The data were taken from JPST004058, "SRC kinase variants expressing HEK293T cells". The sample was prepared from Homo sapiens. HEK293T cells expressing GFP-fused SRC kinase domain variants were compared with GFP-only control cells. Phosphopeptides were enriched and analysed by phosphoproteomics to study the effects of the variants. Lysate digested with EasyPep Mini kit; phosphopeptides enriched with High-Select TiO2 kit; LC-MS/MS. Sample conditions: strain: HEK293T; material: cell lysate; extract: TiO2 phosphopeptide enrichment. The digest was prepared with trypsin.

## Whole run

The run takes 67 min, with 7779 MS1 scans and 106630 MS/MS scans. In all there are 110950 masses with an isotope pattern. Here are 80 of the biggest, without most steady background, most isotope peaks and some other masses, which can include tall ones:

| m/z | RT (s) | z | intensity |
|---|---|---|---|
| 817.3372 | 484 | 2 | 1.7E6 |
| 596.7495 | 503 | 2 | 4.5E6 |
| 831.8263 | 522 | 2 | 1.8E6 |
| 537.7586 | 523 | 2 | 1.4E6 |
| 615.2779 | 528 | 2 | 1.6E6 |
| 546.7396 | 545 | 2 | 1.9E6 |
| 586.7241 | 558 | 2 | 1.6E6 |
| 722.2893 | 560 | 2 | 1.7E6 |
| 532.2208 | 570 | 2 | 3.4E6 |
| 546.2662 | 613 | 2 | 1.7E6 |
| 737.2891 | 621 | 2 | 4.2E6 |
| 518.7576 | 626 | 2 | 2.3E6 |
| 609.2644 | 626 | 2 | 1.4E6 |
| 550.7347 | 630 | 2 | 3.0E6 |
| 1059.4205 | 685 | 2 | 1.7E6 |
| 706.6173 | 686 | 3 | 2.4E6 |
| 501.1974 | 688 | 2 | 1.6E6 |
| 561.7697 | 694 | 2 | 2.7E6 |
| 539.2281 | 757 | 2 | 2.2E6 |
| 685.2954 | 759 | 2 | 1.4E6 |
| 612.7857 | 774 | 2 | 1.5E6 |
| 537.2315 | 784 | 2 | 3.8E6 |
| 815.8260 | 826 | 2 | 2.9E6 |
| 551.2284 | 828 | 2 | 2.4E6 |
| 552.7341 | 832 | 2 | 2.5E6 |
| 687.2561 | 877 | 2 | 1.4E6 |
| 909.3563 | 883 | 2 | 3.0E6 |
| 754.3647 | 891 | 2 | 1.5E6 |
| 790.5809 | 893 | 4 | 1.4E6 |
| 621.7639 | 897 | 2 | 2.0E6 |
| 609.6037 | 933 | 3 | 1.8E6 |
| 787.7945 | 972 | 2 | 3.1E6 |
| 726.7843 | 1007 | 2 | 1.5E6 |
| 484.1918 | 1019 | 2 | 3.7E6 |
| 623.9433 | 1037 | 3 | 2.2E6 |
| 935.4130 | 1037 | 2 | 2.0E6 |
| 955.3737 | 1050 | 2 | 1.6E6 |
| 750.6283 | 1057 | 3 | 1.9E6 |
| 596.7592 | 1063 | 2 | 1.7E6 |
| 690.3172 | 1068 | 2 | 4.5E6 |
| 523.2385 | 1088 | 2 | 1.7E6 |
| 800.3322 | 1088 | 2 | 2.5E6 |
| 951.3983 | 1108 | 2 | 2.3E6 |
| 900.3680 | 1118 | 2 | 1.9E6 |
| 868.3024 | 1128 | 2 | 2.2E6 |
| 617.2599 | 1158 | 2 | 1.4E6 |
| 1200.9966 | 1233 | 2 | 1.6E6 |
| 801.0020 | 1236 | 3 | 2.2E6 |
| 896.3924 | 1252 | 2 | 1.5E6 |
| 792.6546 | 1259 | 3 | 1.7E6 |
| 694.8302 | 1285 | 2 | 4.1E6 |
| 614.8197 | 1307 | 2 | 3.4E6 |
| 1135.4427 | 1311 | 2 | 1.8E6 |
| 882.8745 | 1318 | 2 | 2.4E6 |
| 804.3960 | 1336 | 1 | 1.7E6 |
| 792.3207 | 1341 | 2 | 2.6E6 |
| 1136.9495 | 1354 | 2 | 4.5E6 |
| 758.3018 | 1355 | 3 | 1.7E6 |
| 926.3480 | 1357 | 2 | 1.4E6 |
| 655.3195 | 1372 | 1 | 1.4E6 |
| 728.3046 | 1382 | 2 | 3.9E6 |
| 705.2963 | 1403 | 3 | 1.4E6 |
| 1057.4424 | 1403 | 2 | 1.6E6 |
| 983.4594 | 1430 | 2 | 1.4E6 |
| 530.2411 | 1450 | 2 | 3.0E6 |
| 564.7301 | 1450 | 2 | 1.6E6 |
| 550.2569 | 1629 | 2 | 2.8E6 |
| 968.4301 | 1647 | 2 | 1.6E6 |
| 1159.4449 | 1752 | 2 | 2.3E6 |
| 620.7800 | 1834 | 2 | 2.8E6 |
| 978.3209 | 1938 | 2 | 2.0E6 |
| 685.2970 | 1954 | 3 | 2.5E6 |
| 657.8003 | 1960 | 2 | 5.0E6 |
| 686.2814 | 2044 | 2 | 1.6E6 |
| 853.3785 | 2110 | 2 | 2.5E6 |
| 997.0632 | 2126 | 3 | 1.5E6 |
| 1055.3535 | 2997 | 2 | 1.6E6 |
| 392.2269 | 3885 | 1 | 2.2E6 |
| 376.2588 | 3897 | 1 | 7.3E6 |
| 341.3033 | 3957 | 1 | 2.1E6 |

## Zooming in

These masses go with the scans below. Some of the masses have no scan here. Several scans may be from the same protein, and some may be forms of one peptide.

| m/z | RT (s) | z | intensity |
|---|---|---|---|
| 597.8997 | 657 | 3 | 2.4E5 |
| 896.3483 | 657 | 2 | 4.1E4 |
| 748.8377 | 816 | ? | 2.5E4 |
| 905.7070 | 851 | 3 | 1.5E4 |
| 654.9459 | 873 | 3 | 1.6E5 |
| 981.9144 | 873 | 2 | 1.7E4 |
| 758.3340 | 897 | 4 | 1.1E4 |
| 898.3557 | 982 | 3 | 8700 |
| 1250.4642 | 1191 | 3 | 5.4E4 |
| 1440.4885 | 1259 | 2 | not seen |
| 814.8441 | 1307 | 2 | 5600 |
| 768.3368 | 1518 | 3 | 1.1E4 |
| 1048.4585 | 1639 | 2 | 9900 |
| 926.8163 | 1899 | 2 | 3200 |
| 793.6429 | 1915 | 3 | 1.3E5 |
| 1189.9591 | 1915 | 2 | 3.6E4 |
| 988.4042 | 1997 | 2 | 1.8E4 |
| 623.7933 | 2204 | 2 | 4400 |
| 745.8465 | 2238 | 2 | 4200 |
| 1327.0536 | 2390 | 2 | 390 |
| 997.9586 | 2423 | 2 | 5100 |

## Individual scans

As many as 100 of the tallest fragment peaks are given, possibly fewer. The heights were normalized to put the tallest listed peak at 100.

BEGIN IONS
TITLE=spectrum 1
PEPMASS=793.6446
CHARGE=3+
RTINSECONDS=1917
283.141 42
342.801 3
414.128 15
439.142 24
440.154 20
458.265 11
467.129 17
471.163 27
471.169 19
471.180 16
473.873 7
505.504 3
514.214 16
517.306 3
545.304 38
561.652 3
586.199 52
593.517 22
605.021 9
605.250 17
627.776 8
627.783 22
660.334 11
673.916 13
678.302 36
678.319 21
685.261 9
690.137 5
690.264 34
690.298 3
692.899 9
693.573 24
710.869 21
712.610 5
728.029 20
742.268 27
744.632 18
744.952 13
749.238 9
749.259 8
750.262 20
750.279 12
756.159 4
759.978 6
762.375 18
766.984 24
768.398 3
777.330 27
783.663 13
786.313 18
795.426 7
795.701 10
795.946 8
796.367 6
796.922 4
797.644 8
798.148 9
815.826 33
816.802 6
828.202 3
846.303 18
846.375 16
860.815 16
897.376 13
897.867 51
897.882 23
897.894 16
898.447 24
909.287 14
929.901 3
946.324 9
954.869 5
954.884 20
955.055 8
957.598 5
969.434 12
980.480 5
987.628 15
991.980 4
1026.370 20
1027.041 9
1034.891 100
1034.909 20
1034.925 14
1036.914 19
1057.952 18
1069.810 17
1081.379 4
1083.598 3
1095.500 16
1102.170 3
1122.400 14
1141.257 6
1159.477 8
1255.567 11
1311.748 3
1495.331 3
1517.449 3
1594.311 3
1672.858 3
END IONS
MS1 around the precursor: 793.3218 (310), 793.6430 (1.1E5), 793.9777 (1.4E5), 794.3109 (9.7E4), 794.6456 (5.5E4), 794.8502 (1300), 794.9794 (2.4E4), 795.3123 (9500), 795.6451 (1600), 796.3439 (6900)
Ranked matches:
* FYC(+57.02)DYC(+57.02)DTY(+79.97)LTHDSPSVR: 99%
From: U1 small nuclear ribonucleoprotein C (SNRPC, P09234)
Identified fragments:
458.265,y(4)
545.304,y(5)
660.334,y(6)
898.447,y(8)
627.783,y(10)++
678.302,y(11)++
815.826,y(13)++
897.376,y(14)++
954.884,y(15)++
1034.891,y(16)++
690.264,y(16)+++
471.169,b(3)
586.199,b(4)
749.259,b(5)
909.287,b(6)
1026.370,y(16)-NH3++
283.141,a(2)
897.882,y(14)++ 13C

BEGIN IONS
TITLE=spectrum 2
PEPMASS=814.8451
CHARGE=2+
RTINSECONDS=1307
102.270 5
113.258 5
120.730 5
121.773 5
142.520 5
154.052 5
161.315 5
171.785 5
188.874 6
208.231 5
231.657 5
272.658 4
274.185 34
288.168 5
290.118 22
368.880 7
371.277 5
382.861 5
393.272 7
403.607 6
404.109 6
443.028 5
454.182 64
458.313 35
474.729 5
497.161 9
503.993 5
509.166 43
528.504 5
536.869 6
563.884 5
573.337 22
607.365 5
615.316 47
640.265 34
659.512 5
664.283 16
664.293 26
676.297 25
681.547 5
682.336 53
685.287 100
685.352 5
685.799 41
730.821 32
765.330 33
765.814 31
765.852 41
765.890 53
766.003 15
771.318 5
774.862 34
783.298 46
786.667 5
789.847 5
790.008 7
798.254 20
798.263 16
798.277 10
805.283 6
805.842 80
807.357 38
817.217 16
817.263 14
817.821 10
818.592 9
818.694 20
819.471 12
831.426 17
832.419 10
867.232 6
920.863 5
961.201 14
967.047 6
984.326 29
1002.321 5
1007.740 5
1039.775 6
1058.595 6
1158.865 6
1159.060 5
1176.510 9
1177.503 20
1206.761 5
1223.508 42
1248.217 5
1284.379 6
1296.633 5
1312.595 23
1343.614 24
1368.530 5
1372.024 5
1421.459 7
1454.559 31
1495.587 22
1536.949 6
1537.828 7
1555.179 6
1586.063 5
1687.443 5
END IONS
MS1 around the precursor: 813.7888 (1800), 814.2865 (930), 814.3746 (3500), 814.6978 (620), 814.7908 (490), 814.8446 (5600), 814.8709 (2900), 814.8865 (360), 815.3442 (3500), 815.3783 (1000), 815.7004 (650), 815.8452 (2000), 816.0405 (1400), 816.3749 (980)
Ranked matches:
* VC(+57.02)GHTY(+79.97)EEDAIVR: 90%
* VC(+57.02)GHT(+79.97)YEEDAIVR: 10%
From: E3 SUMO-protein ligase NSE2 (NSMCE2, Q96MF7)
Identified fragments (first sequence):
274.185,y(2)
458.313,y(4)
573.337,y(5)
831.426,y(7)
685.287,y(11)++
454.182,b(4)
798.263,b(6)
1454.559,b(12)
685.352,y(6)-NH3
676.297,y(11)-H2O++
765.852,parent-H3PO4++
805.842,parent-H2O++

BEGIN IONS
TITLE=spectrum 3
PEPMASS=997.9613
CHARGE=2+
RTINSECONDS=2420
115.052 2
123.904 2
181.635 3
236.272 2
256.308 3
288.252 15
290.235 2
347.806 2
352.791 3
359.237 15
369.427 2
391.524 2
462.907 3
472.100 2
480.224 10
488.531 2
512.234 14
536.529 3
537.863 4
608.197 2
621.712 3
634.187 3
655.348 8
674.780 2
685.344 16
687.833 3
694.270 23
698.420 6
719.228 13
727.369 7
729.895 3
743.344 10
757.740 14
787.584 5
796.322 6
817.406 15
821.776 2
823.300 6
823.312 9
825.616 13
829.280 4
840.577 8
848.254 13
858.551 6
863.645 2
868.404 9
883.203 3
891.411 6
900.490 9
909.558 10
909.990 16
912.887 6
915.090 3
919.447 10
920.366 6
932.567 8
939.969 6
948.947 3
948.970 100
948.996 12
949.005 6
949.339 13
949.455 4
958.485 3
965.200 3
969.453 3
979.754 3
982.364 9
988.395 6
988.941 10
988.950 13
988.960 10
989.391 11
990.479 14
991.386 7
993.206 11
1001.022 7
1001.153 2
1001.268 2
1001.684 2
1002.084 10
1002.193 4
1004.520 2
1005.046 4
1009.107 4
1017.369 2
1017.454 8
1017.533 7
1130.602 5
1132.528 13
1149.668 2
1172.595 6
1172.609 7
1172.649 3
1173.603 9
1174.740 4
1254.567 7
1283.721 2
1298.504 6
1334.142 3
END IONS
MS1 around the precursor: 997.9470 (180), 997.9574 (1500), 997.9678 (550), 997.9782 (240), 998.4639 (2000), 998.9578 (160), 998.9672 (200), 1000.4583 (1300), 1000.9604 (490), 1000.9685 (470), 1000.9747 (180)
Ranked matches:
* AAGGNS(+79.97)REPS(+79.97)PLPELALR: 90%
From: T-box transcription factor TBX2 (TBX2, Q13207)
Identified fragments:
359.237,y(3)
698.420,y(6)
1172.609,y(10)
694.270,b(7)
823.312,b(8)
920.366,b(9)
989.391,b(10)-H3PO4
948.970,parent-H3PO4++
988.950,parent-H2O++
1173.603,y(10) 13C

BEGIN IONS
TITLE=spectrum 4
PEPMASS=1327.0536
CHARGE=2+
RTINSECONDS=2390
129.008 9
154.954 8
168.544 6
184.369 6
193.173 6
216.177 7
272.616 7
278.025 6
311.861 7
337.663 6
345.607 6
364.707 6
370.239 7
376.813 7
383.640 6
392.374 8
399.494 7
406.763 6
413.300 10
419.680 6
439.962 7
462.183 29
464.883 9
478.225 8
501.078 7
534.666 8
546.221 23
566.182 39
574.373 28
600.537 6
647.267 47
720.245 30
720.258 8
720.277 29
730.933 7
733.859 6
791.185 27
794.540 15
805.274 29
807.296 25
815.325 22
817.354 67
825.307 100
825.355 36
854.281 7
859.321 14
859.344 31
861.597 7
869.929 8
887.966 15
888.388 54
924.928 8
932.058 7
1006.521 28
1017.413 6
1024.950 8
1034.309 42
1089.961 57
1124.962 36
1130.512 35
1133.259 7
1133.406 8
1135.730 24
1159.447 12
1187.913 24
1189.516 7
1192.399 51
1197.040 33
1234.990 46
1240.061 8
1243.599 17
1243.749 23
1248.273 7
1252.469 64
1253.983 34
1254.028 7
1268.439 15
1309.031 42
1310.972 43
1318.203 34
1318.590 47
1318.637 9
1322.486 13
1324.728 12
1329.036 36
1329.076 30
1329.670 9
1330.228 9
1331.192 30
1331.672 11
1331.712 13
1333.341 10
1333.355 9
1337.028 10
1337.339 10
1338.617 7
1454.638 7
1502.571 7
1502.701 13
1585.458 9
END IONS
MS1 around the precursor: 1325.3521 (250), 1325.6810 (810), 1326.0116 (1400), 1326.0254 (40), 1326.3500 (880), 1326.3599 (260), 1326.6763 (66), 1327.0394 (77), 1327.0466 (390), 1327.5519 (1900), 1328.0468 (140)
Ranked matches:
* EEFASTC(+57.02)PDDEEIELAY(+79.97)EQVAK: 60%
From: Chloride intracellular channel protein 1 (CLIC1, O00299), if the peptide is right
Identified fragments:
817.354,y(6)
888.388,y(7)
1130.512,y(9)
1243.599,y(10)
825.307,b(7)
1254.028,y(21)-NH3++
546.221,b(5)-H2O
647.267,b(6)-H2O
807.296,b(7)-H2O

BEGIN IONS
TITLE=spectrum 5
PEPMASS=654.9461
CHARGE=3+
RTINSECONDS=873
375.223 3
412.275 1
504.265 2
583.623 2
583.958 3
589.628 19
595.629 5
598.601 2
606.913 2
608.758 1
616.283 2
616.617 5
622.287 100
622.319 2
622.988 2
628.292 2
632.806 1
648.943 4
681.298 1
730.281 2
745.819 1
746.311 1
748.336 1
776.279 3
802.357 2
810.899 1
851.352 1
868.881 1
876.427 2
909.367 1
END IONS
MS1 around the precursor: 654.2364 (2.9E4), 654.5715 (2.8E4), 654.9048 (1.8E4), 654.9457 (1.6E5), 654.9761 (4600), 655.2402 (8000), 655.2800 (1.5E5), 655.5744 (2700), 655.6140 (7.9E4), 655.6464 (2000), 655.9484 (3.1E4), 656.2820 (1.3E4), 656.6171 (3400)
Ranked matches:
* VRRPS(+79.97)ES(+79.97)DKEDELDK: 90%
From: A-kinase anchor protein 12 (AKAP12, Q02952)
Identified fragments:
375.223,y(3)
504.265,y(4)
748.336,y(6)
876.427,y(7)
776.279,y(12)++
412.275,b(3)
730.281,b(11)++
851.352,b(13)++
681.298,b(11)-H3PO4++
745.819,b(12)-H3PO4++
802.357,b(13)-H3PO4++
622.287,parent-H3PO4+++
648.943,parent-H2O+++

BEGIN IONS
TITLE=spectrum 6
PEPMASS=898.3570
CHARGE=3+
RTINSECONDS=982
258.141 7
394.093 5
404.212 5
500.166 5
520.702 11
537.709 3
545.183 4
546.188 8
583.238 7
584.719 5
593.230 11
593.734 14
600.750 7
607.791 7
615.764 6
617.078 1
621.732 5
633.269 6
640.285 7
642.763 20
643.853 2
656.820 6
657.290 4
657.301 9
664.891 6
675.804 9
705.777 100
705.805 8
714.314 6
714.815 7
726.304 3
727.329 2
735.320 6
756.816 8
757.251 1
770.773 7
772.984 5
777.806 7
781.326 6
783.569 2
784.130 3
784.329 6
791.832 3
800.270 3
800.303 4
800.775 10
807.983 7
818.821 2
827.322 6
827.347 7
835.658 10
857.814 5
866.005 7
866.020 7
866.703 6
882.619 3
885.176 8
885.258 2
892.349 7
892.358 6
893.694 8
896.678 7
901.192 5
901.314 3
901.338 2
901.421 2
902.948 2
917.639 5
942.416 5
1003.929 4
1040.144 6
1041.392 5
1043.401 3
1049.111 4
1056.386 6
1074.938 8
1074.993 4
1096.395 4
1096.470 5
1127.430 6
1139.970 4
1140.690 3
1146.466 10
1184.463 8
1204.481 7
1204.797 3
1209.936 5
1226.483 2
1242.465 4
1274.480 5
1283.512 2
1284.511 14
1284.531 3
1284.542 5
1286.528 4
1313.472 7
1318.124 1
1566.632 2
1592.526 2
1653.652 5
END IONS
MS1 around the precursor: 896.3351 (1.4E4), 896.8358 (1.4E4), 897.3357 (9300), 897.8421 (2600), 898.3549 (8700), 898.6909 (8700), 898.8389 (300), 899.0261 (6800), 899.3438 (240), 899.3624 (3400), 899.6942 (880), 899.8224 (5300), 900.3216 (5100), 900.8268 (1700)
Ranked matches:
* GGGDEESGEHTQVPADSPDS(+79.97)QEEQK: 80%
* GGGDEESGEHTQVPADS(+79.97)PDSQEEQK: 5%
From: A-kinase anchor protein 12 (AKAP12, Q02952)
Identified fragments (first sequence):
404.212,y(3)
520.702,y(8)++
1127.430,y(9)
1242.465,y(10)
621.732,y(10)++
1313.472,y(11)
705.777,y(12)++
1074.938,y(19)++
545.183,b(6)
1056.386,b(11)
1184.463,b(12)
1283.512,b(13)
726.304,b(15)++
1566.632,b(16)
1653.652,b(17)
827.347,b(17)++
1209.936,b(23)++
258.141,y(2)-NH3
942.416,y(8)-H3PO4
800.270,b(9)-H2O
818.821,b(17)-NH3++
892.349,parent-H2O+++
583.238,int. PADSPD

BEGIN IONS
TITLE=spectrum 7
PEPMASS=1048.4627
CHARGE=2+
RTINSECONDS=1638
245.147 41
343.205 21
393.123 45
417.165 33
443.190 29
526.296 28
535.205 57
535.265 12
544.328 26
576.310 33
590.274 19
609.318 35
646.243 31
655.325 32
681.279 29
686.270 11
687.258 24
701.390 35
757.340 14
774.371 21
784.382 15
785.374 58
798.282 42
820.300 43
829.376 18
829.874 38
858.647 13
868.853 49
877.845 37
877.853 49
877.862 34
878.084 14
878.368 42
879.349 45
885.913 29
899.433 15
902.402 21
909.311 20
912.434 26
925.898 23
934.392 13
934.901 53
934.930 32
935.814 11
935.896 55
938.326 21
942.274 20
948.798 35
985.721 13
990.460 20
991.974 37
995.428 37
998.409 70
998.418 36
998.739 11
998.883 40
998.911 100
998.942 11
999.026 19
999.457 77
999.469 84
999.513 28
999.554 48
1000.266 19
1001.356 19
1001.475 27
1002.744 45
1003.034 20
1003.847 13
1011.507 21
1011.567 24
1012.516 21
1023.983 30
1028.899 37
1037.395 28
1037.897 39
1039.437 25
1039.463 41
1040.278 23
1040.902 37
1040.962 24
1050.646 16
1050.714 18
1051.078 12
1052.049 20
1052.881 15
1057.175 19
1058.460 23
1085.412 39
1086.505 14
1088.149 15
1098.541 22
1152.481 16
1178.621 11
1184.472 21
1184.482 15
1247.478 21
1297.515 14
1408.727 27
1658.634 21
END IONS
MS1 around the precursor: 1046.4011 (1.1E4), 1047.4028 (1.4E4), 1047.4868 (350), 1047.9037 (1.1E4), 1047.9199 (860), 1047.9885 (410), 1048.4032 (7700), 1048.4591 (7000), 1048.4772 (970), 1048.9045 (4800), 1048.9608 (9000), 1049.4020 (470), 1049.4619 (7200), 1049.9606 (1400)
Ranked matches:
* VELPSEEQVSGS(+79.97)QGPSEEK: 80%
* VELPSEEQVS(+79.97)GSQGPSEEK: 10%
* VELPSEEQVSGSQGPS(+79.97)EEK: 10%
From: A-kinase anchor protein 12 (AKAP12, Q02952)
Identified fragments (first sequence):
774.371,y(7)
1085.412,y(10)
1184.482,y(11)
877.862,y(16)++
934.392,y(17)++
998.911,y(18)++
526.296,b(5)
655.325,b(6)
784.382,b(7)
912.434,b(8)
1011.507,b(9)
1098.541,b(10)
757.340,y(7)-NH3
1086.505,y(11)-H3PO4
868.853,y(16)-H2O++
925.898,y(17)-NH3++
999.469,parent-H3PO4++
1039.463,parent-H2O++
878.368,y(16)++ 13C
1012.516,b(9) 13C

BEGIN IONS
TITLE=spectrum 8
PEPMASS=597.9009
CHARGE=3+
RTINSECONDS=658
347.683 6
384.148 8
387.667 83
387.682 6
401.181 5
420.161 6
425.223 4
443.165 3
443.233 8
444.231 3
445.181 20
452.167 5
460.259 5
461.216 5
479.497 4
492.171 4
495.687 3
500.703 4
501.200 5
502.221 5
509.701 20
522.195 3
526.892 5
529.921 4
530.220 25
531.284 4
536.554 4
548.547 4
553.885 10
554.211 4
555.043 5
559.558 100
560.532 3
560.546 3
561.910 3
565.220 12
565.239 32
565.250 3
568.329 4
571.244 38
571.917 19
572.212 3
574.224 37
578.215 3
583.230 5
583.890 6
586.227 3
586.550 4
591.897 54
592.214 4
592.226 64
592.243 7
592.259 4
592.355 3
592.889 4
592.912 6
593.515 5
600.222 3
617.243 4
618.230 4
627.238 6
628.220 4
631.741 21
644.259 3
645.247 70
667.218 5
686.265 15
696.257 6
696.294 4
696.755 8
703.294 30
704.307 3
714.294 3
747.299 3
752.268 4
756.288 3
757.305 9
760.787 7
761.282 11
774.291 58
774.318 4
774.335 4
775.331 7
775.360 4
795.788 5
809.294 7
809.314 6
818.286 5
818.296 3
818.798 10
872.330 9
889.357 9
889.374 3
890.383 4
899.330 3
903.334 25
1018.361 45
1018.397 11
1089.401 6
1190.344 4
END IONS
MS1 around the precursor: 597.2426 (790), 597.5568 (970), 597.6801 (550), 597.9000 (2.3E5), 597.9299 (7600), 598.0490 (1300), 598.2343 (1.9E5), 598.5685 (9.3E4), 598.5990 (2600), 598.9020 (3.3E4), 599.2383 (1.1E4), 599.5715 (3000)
Ranked matches:
* DREEDEEDAY(+79.97)ERR: 99%
From: RNA-binding protein 25 (RBM25, P49756)
Identified fragments:
460.259,y(3)
703.294,y(4)
774.335,y(5)
387.667,y(5)++
889.357,y(6)
445.181,y(6)++
1018.397,y(7)
509.701,y(7)++
574.224,y(8)++
631.741,y(9)++
696.257,y(10)++
760.787,y(11)++
559.558,y(12)+++
401.181,b(3)
530.220,b(4)
645.247,b(5)
774.291,b(6)
903.334,b(7)
452.167,b(7)++
1018.361,b(8)
1089.401,b(9)
809.294,b(12)++
443.233,y(3)-NH3
686.265,y(4)-NH3
757.305,y(5)-NH3
872.330,y(6)-NH3
500.703,y(7)-H2O++
565.220,y(8)-H2O++
752.268,y(11)-NH3++
384.148,b(3)-NH3
627.238,b(5)-H2O
628.220,b(5)-NH3
756.288,b(6)-H2O
443.165,b(7)-H2O++
565.239,parent-H3PO4+++
591.897,parent-H2O+++
592.226,parent-NH3+++
600.222,int. AY(+79.97)ER
696.755,y(10)++ 13C
761.282,y(11)++ 13C

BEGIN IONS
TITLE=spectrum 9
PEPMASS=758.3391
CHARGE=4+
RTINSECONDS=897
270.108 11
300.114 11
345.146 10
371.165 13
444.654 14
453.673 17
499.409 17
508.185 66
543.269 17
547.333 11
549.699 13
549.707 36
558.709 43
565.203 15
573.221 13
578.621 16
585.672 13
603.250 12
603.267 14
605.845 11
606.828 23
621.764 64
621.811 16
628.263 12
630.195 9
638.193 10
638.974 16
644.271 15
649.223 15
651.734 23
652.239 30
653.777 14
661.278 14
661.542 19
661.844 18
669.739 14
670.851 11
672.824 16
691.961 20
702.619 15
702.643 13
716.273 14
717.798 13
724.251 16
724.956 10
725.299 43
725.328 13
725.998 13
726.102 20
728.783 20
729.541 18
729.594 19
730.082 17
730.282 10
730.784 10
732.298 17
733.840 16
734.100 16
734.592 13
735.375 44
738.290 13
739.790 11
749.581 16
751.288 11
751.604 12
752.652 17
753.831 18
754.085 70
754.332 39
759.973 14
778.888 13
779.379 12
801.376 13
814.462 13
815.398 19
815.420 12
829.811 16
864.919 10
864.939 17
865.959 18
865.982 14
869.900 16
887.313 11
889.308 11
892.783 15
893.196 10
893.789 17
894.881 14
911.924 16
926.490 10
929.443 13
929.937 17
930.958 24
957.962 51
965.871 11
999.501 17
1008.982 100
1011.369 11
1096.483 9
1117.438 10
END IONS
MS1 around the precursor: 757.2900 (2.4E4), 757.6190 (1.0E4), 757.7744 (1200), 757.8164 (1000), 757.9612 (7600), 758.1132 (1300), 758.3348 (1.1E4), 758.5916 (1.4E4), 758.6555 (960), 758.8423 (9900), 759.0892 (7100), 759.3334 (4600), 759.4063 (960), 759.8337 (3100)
Ranked matches:
* S(+79.97)HSHTQEQTGETASEEQRPGGPSANVTK: 60%
* SHS(+79.97)HTQEQTGETASEEQRPGGPSANVTK: 20%
* SHSHT(+79.97)QEQTGETASEEQRPGGPSANVTK: 5%
From: RNA polymerase II-associated protein 1 (RPAP1, Q9BWH6)
Identified fragments (first sequence):
670.851,y(13)++
735.375,y(14)++
778.888,y(15)++
543.269,y(16)+++
864.939,y(17)++
929.443,y(18)++
957.962,y(19)++
638.974,y(19)+++
630.195,b(5)
887.313,b(7)
508.185,b(8)++
558.709,b(9)++
651.734,b(11)++
661.844,y(13)-H2O++
549.707,b(9)-H2O++
728.783,b(13)-H2O++
732.298,b(14)-H3PO4++
965.871,b(17)-NH3++
733.840,parent-H3PO4++++
753.831,parent-H2O++++
754.085,parent-NH3++++
652.239,b(11)++ 13C
754.332,parent-NH3++++ 13C
929.937,y(18)++ 13C

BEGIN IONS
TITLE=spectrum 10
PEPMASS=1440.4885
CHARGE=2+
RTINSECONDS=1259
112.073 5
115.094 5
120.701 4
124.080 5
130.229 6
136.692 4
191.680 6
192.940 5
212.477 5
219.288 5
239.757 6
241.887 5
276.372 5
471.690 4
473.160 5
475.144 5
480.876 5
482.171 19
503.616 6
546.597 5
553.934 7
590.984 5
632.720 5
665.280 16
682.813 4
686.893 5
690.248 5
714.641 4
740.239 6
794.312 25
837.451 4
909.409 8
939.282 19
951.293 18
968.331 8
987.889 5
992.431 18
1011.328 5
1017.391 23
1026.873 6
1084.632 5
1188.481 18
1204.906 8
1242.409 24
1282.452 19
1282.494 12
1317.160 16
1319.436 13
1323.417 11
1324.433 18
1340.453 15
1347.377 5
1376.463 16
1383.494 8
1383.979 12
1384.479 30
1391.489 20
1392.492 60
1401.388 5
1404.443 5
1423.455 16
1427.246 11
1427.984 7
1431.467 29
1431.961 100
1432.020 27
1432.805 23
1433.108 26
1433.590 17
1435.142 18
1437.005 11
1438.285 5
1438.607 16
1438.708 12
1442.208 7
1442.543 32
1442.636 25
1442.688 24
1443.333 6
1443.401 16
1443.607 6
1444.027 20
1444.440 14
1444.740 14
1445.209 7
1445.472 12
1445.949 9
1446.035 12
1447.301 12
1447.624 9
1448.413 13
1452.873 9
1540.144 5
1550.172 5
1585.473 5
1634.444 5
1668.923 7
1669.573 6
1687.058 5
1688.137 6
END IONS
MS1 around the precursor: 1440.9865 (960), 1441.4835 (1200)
Ranked matches:
* QDNDT(+79.97)GNEEQEEEEDDEEEMEEK: 90%
From: Probable ATP-dependent RNA helicase DDX10 (DDX10, Q13206)
Identified fragments:
665.280,y(5)
794.312,y(6)
1282.452,y(10)
1669.573,y(13)
1376.463,y(22)++
473.160,b(4)
1340.453,b(11)
1323.417,b(11)-NH3
1391.489,parent-H3PO4++
1431.467,parent-H2O++
1431.961,parent-NH3++

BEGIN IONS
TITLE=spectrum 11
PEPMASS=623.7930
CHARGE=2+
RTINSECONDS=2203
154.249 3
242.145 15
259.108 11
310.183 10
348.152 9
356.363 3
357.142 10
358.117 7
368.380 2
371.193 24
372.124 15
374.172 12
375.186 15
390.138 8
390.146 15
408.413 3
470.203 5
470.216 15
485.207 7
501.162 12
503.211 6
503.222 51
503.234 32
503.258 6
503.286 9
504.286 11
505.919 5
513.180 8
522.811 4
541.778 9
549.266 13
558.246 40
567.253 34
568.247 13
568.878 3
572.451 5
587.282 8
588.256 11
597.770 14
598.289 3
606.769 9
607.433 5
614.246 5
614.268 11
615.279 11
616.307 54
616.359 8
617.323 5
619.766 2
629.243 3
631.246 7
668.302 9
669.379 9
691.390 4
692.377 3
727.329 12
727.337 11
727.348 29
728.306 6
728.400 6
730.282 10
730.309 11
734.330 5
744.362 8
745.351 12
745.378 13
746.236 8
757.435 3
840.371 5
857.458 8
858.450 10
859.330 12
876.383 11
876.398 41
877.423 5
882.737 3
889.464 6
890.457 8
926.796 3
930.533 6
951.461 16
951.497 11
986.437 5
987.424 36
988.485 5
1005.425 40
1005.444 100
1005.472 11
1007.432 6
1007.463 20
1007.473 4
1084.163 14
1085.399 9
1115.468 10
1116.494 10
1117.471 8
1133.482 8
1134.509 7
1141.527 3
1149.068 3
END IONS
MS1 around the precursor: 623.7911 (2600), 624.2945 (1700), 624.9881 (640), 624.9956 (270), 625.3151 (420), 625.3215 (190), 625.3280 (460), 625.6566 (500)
Ranked matches:
* LQEMEILY(+79.97)K: 99%
From: Kinesin-like protein KIF1B (KIF1B, O60333)
Identified fragments:
390.146,y(2)
503.222,y(3)
616.307,y(4)
745.351,y(5)
876.398,y(6)
1005.444,y(7)
1133.482,y(8)
567.253,y(8)++
242.145,b(2)
371.193,b(3)
744.362,b(6)
857.458,b(7)
727.348,y(5)-H2O
987.424,y(7)-H2O
1115.468,y(8)-H2O
558.246,y(8)-H2O++
485.207,b(4)-NH3
614.246,b(5)-NH3
727.337,b(6)-NH3
615.279,parent-NH3++
470.203,int. ILY(+79.97)

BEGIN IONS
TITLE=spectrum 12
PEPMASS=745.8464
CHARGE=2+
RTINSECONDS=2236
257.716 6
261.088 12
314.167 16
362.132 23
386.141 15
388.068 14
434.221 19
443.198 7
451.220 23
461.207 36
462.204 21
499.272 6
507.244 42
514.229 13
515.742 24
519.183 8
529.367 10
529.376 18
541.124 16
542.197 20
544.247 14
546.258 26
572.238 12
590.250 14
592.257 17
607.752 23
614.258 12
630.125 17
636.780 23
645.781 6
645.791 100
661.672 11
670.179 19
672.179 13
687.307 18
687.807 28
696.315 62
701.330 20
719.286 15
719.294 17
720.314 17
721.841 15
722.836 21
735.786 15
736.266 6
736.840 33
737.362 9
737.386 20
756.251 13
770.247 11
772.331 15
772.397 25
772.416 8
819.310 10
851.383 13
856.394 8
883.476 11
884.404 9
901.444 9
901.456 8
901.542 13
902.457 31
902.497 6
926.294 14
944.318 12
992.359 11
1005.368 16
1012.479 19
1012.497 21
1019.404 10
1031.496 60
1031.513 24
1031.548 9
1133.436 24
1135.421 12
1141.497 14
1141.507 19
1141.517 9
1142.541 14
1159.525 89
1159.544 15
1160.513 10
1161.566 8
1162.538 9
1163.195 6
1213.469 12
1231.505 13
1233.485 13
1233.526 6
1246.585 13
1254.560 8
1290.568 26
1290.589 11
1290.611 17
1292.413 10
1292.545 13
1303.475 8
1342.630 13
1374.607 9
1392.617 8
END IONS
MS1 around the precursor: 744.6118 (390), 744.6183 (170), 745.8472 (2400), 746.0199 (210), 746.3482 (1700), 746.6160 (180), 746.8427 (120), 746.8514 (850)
Ranked matches:
* VTMEEEY(+79.97)GLVLK: 99%
From: Cerebellar degeneration-related protein 2 (CDR2, Q01850)
Identified fragments:
529.367,y(5)
772.397,y(6)
901.444,y(7)
451.220,y(7)++
515.742,y(8)++
1159.525,y(9)
1290.568,y(10)
645.791,y(10)++
696.315,y(11)++
461.207,b(4)
590.250,b(5)
719.294,b(6)
1231.505,b(10)
884.404,y(7)-NH3
1012.479,y(8)-H2O
1141.517,y(9)-H2O
636.780,y(10)-H2O++
1374.607,y(11)-NH3
687.307,y(11)-H2O++
687.807,y(11)-NH3++
443.198,b(4)-H2O
572.238,b(5)-H2O
944.318,b(7)-H2O
1213.469,b(10)-H2O
736.840,parent-H2O++

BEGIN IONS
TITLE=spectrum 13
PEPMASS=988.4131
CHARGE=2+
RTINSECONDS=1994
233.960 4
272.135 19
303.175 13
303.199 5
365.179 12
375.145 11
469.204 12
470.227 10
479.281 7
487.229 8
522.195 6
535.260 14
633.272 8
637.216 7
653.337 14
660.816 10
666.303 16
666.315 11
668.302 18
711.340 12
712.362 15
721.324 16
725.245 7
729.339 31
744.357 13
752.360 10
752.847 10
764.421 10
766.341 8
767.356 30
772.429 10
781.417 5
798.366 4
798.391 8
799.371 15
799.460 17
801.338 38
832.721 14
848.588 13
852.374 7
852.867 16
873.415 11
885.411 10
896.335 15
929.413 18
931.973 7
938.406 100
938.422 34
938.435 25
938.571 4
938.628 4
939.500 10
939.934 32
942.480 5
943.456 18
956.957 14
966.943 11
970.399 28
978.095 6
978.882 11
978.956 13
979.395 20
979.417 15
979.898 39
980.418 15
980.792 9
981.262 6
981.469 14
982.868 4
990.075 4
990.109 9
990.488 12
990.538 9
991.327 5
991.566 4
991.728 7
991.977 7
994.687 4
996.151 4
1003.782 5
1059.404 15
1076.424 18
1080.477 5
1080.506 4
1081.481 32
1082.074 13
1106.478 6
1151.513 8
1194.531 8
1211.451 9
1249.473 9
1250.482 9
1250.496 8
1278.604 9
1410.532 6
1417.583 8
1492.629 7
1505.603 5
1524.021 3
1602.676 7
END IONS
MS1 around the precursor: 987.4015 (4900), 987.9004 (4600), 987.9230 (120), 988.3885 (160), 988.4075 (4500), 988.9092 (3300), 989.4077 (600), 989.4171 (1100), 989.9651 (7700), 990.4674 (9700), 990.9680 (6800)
Ranked matches:
* ASDTPSGLS(+79.97)PTDTMGTAMR: 90%
From: RNA polymerase II-associated protein 1 (RPAP1, Q9BWH6)
Identified fragments:
535.260,y(5)
666.303,y(6)
767.356,y(7)
1080.477,y(10)
1417.583,y(13)
801.338,y(15)++
375.145,b(4)
729.339,b(8)
896.335,b(9)
798.366,b(9)-H3PO4
1076.424,b(11)-H2O
979.395,parent-H2O++
979.898,parent-NH3++
522.195,int. PSGLS(+79.97)

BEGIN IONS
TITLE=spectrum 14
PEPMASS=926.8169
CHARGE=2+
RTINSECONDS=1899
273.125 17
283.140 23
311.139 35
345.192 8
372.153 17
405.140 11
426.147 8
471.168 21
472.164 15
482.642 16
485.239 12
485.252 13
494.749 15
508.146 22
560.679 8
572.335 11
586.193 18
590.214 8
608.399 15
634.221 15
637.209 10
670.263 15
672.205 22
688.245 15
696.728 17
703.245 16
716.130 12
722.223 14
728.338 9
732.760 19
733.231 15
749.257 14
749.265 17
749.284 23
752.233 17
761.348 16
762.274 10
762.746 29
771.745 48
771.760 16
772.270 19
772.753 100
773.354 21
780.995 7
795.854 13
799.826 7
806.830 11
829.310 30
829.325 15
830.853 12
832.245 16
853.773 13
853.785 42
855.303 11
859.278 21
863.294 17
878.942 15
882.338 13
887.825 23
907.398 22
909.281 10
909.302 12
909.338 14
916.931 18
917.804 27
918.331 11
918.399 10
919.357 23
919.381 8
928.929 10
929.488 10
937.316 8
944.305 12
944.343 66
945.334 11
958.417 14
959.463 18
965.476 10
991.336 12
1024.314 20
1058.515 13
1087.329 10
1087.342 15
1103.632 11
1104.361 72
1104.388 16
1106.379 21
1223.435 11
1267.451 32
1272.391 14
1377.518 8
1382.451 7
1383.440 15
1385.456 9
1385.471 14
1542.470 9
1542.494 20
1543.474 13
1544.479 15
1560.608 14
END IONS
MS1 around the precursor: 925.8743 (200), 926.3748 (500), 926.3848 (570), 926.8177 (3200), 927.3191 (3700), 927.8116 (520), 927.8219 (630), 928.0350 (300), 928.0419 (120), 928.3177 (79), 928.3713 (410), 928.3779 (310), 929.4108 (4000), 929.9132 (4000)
Against scan 1, this peptide measures about 526.29 Da lighter. Shared peaks include scan 1's b(3), b(4), b(5) and b(6). Moved by the same mass, divided by the ion's charge: that scan's y(8) to 372.153 (y(3) here), y(14)++ to 634.221 (y(9)++ here), y(16)++ to 771.745 (y(11)++ here).
Ranked matches:
* FYC(+57.02)DYC(+57.02)DTY(+79.97)LTHD: 99%
From: U1 small nuclear ribonucleoprotein C (SNRPC, P09234)
Identified fragments:
372.153,y(3)
485.239,y(4)
829.310,y(6)
944.343,y(7)
1104.361,y(8)
1267.451,y(9)
634.221,y(9)++
1382.451,y(10)
1542.494,y(11)
771.745,y(11)++
311.139,b(2)
471.168,b(3)
586.193,b(4)
749.257,b(5)
909.281,b(6)
1024.314,b(7)
762.746,y(11)-H2O++
283.140,a(2)
917.804,parent-H2O++

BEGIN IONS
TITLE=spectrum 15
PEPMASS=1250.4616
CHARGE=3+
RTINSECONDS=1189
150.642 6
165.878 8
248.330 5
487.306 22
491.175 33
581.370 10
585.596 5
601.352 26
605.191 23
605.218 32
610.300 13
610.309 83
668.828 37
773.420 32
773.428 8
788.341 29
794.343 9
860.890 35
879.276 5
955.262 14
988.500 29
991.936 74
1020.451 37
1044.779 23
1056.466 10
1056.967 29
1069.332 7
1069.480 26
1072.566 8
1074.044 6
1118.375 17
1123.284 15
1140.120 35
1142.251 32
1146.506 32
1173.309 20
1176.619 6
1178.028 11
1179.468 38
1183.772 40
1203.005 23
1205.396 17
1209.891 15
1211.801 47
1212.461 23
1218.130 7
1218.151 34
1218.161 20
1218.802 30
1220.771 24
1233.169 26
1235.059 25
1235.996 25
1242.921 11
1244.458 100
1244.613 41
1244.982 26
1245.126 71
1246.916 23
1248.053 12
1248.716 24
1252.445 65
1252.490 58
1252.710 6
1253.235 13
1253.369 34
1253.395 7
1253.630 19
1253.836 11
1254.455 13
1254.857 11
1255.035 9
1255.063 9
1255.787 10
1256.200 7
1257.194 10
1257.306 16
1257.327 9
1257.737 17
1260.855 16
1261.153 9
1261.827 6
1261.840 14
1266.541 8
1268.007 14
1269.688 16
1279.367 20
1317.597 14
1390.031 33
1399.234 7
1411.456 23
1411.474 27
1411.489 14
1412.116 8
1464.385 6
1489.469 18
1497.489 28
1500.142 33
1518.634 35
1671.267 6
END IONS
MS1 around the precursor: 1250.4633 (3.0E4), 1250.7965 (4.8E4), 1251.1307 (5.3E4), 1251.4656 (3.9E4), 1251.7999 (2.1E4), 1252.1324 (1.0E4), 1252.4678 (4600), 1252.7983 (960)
Ranked matches:
* NSC(+57.02)QDS(+79.97)EADEETS(+79.97)PGFDEQEDGSSSQTANKPSR: 45%
* NS(+79.97)C(+57.02)QDSEADEETS(+79.97)PGFDEQEDGSSSQTANKPSR: 25%
* NSC(+57.02)QDS(+79.97)EADEET(+79.97)SPGFDEQEDGSSSQTANKPSR: 10%
* NS(+79.97)C(+57.02)QDSEADEET(+79.97)SPGFDEQEDGSSSQTANKPSR: 5%
From: Poly(ADP-ribose) glycohydrolase (PARG, Q86W56)
Identified fragments (first sequence):
487.306,y(4)
601.352,y(5)
773.428,y(7)
988.500,y(9)
610.309,y(12)++
860.890,y(16)++
991.936,y(18)++
1020.451,y(19)++
1203.005,y(22)++
605.191,b(5)
1317.597,y(13)-NH3
955.262,b(8)-NH3
1118.375,b(10)-H3PO4
1244.458,parent-H2O+++

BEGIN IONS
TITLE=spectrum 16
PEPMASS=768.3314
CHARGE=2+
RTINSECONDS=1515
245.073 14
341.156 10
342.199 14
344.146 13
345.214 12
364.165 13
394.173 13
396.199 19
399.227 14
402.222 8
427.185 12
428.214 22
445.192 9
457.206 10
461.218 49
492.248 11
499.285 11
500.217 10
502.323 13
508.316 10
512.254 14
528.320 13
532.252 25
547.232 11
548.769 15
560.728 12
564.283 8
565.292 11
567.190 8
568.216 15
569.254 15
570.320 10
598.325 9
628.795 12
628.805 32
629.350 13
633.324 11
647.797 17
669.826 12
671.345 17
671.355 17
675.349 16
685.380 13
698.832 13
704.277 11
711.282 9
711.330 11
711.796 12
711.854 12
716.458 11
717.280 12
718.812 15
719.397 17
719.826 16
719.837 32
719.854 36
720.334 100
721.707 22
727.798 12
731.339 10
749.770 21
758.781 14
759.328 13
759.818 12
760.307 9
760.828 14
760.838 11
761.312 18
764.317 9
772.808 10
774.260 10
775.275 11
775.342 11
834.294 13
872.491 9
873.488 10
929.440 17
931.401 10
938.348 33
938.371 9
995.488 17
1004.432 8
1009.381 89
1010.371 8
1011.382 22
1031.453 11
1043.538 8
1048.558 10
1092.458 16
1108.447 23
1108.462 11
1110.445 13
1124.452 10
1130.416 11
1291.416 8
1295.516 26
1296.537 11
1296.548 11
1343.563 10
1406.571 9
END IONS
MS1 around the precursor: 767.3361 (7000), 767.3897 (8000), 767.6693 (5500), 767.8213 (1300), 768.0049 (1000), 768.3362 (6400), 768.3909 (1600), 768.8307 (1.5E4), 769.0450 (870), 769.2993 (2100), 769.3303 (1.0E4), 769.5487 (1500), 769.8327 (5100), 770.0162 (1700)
Ranked matches:
* LQGEVAYY(+79.97)APC(+57.02)GK: 80%
* LQGEVAY(+79.97)YAPC(+57.02)GK: 15%
From: Bromodomain adjacent to zinc finger domain protein 2B (BAZ2B, Q9UIF8)
Identified fragments (first sequence):
364.165,y(3)
461.218,y(4)
532.252,y(5)
775.275,y(6)
938.348,y(7)
1009.381,y(8)
1108.447,y(9)
711.796,y(12)++
428.214,b(4)
598.325,b(6)
1004.432,b(8)
759.328,parent-H2O++
759.818,parent-NH3++

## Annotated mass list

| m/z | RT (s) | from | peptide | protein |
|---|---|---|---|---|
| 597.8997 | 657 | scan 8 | DREEDEEDAY(+79.97)ERR | RBM25 |
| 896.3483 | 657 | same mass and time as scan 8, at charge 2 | DREEDEEDAY(+79.97)ERR | RBM25 |
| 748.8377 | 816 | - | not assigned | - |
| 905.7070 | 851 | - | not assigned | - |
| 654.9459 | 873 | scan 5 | VRRPS(+79.97)ES(+79.97)DKEDELDK | AKAP12 |
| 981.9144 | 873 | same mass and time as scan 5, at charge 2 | VRRPS(+79.97)ES(+79.97)DKEDELDK | AKAP12 |
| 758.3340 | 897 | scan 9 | S(+79.97)HSHTQEQTGETASEEQRPGGPSANVTK (site uncertain) | RPAP1 |
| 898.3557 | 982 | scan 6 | GGGDEESGEHTQVPADSPDS(+79.97)QEEQK (site uncertain) | AKAP12 |
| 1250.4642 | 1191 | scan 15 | NSC(+57.02)QDS(+79.97)EADEETS(+79.97)PGFDEQEDGSSSQTANKPSR (site uncertain) | PARG |
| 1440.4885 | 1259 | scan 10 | QDNDT(+79.97)GNEEQEEEEDDEEEMEEK | DDX10 |
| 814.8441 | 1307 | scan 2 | VC(+57.02)GHTY(+79.97)EEDAIVR (site uncertain) | NSMCE2 |
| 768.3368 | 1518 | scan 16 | LQGEVAYY(+79.97)APC(+57.02)GK (site uncertain) | BAZ2B |
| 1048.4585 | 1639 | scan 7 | VELPSEEQVSGS(+79.97)QGPSEEK (site uncertain) | AKAP12 |
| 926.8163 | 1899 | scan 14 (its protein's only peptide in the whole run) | FYC(+57.02)DYC(+57.02)DTY(+79.97)LTHD | SNRPC (rests on one peptide) |
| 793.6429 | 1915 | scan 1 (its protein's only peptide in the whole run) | FYC(+57.02)DYC(+57.02)DTY(+79.97)LTHDSPSVR | SNRPC (rests on one peptide) |
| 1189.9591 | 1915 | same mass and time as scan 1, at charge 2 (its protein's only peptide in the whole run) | FYC(+57.02)DYC(+57.02)DTY(+79.97)LTHDSPSVR | SNRPC (rests on one peptide) |
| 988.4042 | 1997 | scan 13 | ASDTPSGLS(+79.97)PTDTMGTAMR | RPAP1 |
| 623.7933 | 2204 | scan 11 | LQEMEILY(+79.97)K | KIF1B |
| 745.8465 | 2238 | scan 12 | VTMEEEY(+79.97)GLVLK | CDR2 |
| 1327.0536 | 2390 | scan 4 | EEFASTC(+57.02)PDDEEIELAY(+79.97)EQVAK (uncertain) | CLIC1, if the peptide is right |
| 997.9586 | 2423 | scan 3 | AAGGNS(+79.97)REPS(+79.97)PLPELALR | TBX2 |

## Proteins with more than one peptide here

- Scans 1 and 14: 2 peptides of U1 small nuclear ribonucleoprotein C (SNRPC, P09234). These scans cover residues 4-21 of its 159 residues.
- Scans 5, 6 and 7: 3 peptides of A-kinase anchor protein 12 (AKAP12, Q02952). These scans cover residues 377-395, 538-562 and 623-637 of its 1782 residues.
- Scans 9 and 13: 2 peptides of RNA polymerase II-associated protein 1 (RPAP1, Q9BWH6). These scans cover residues 264-291 and 1113-1131 of its 1393 residues.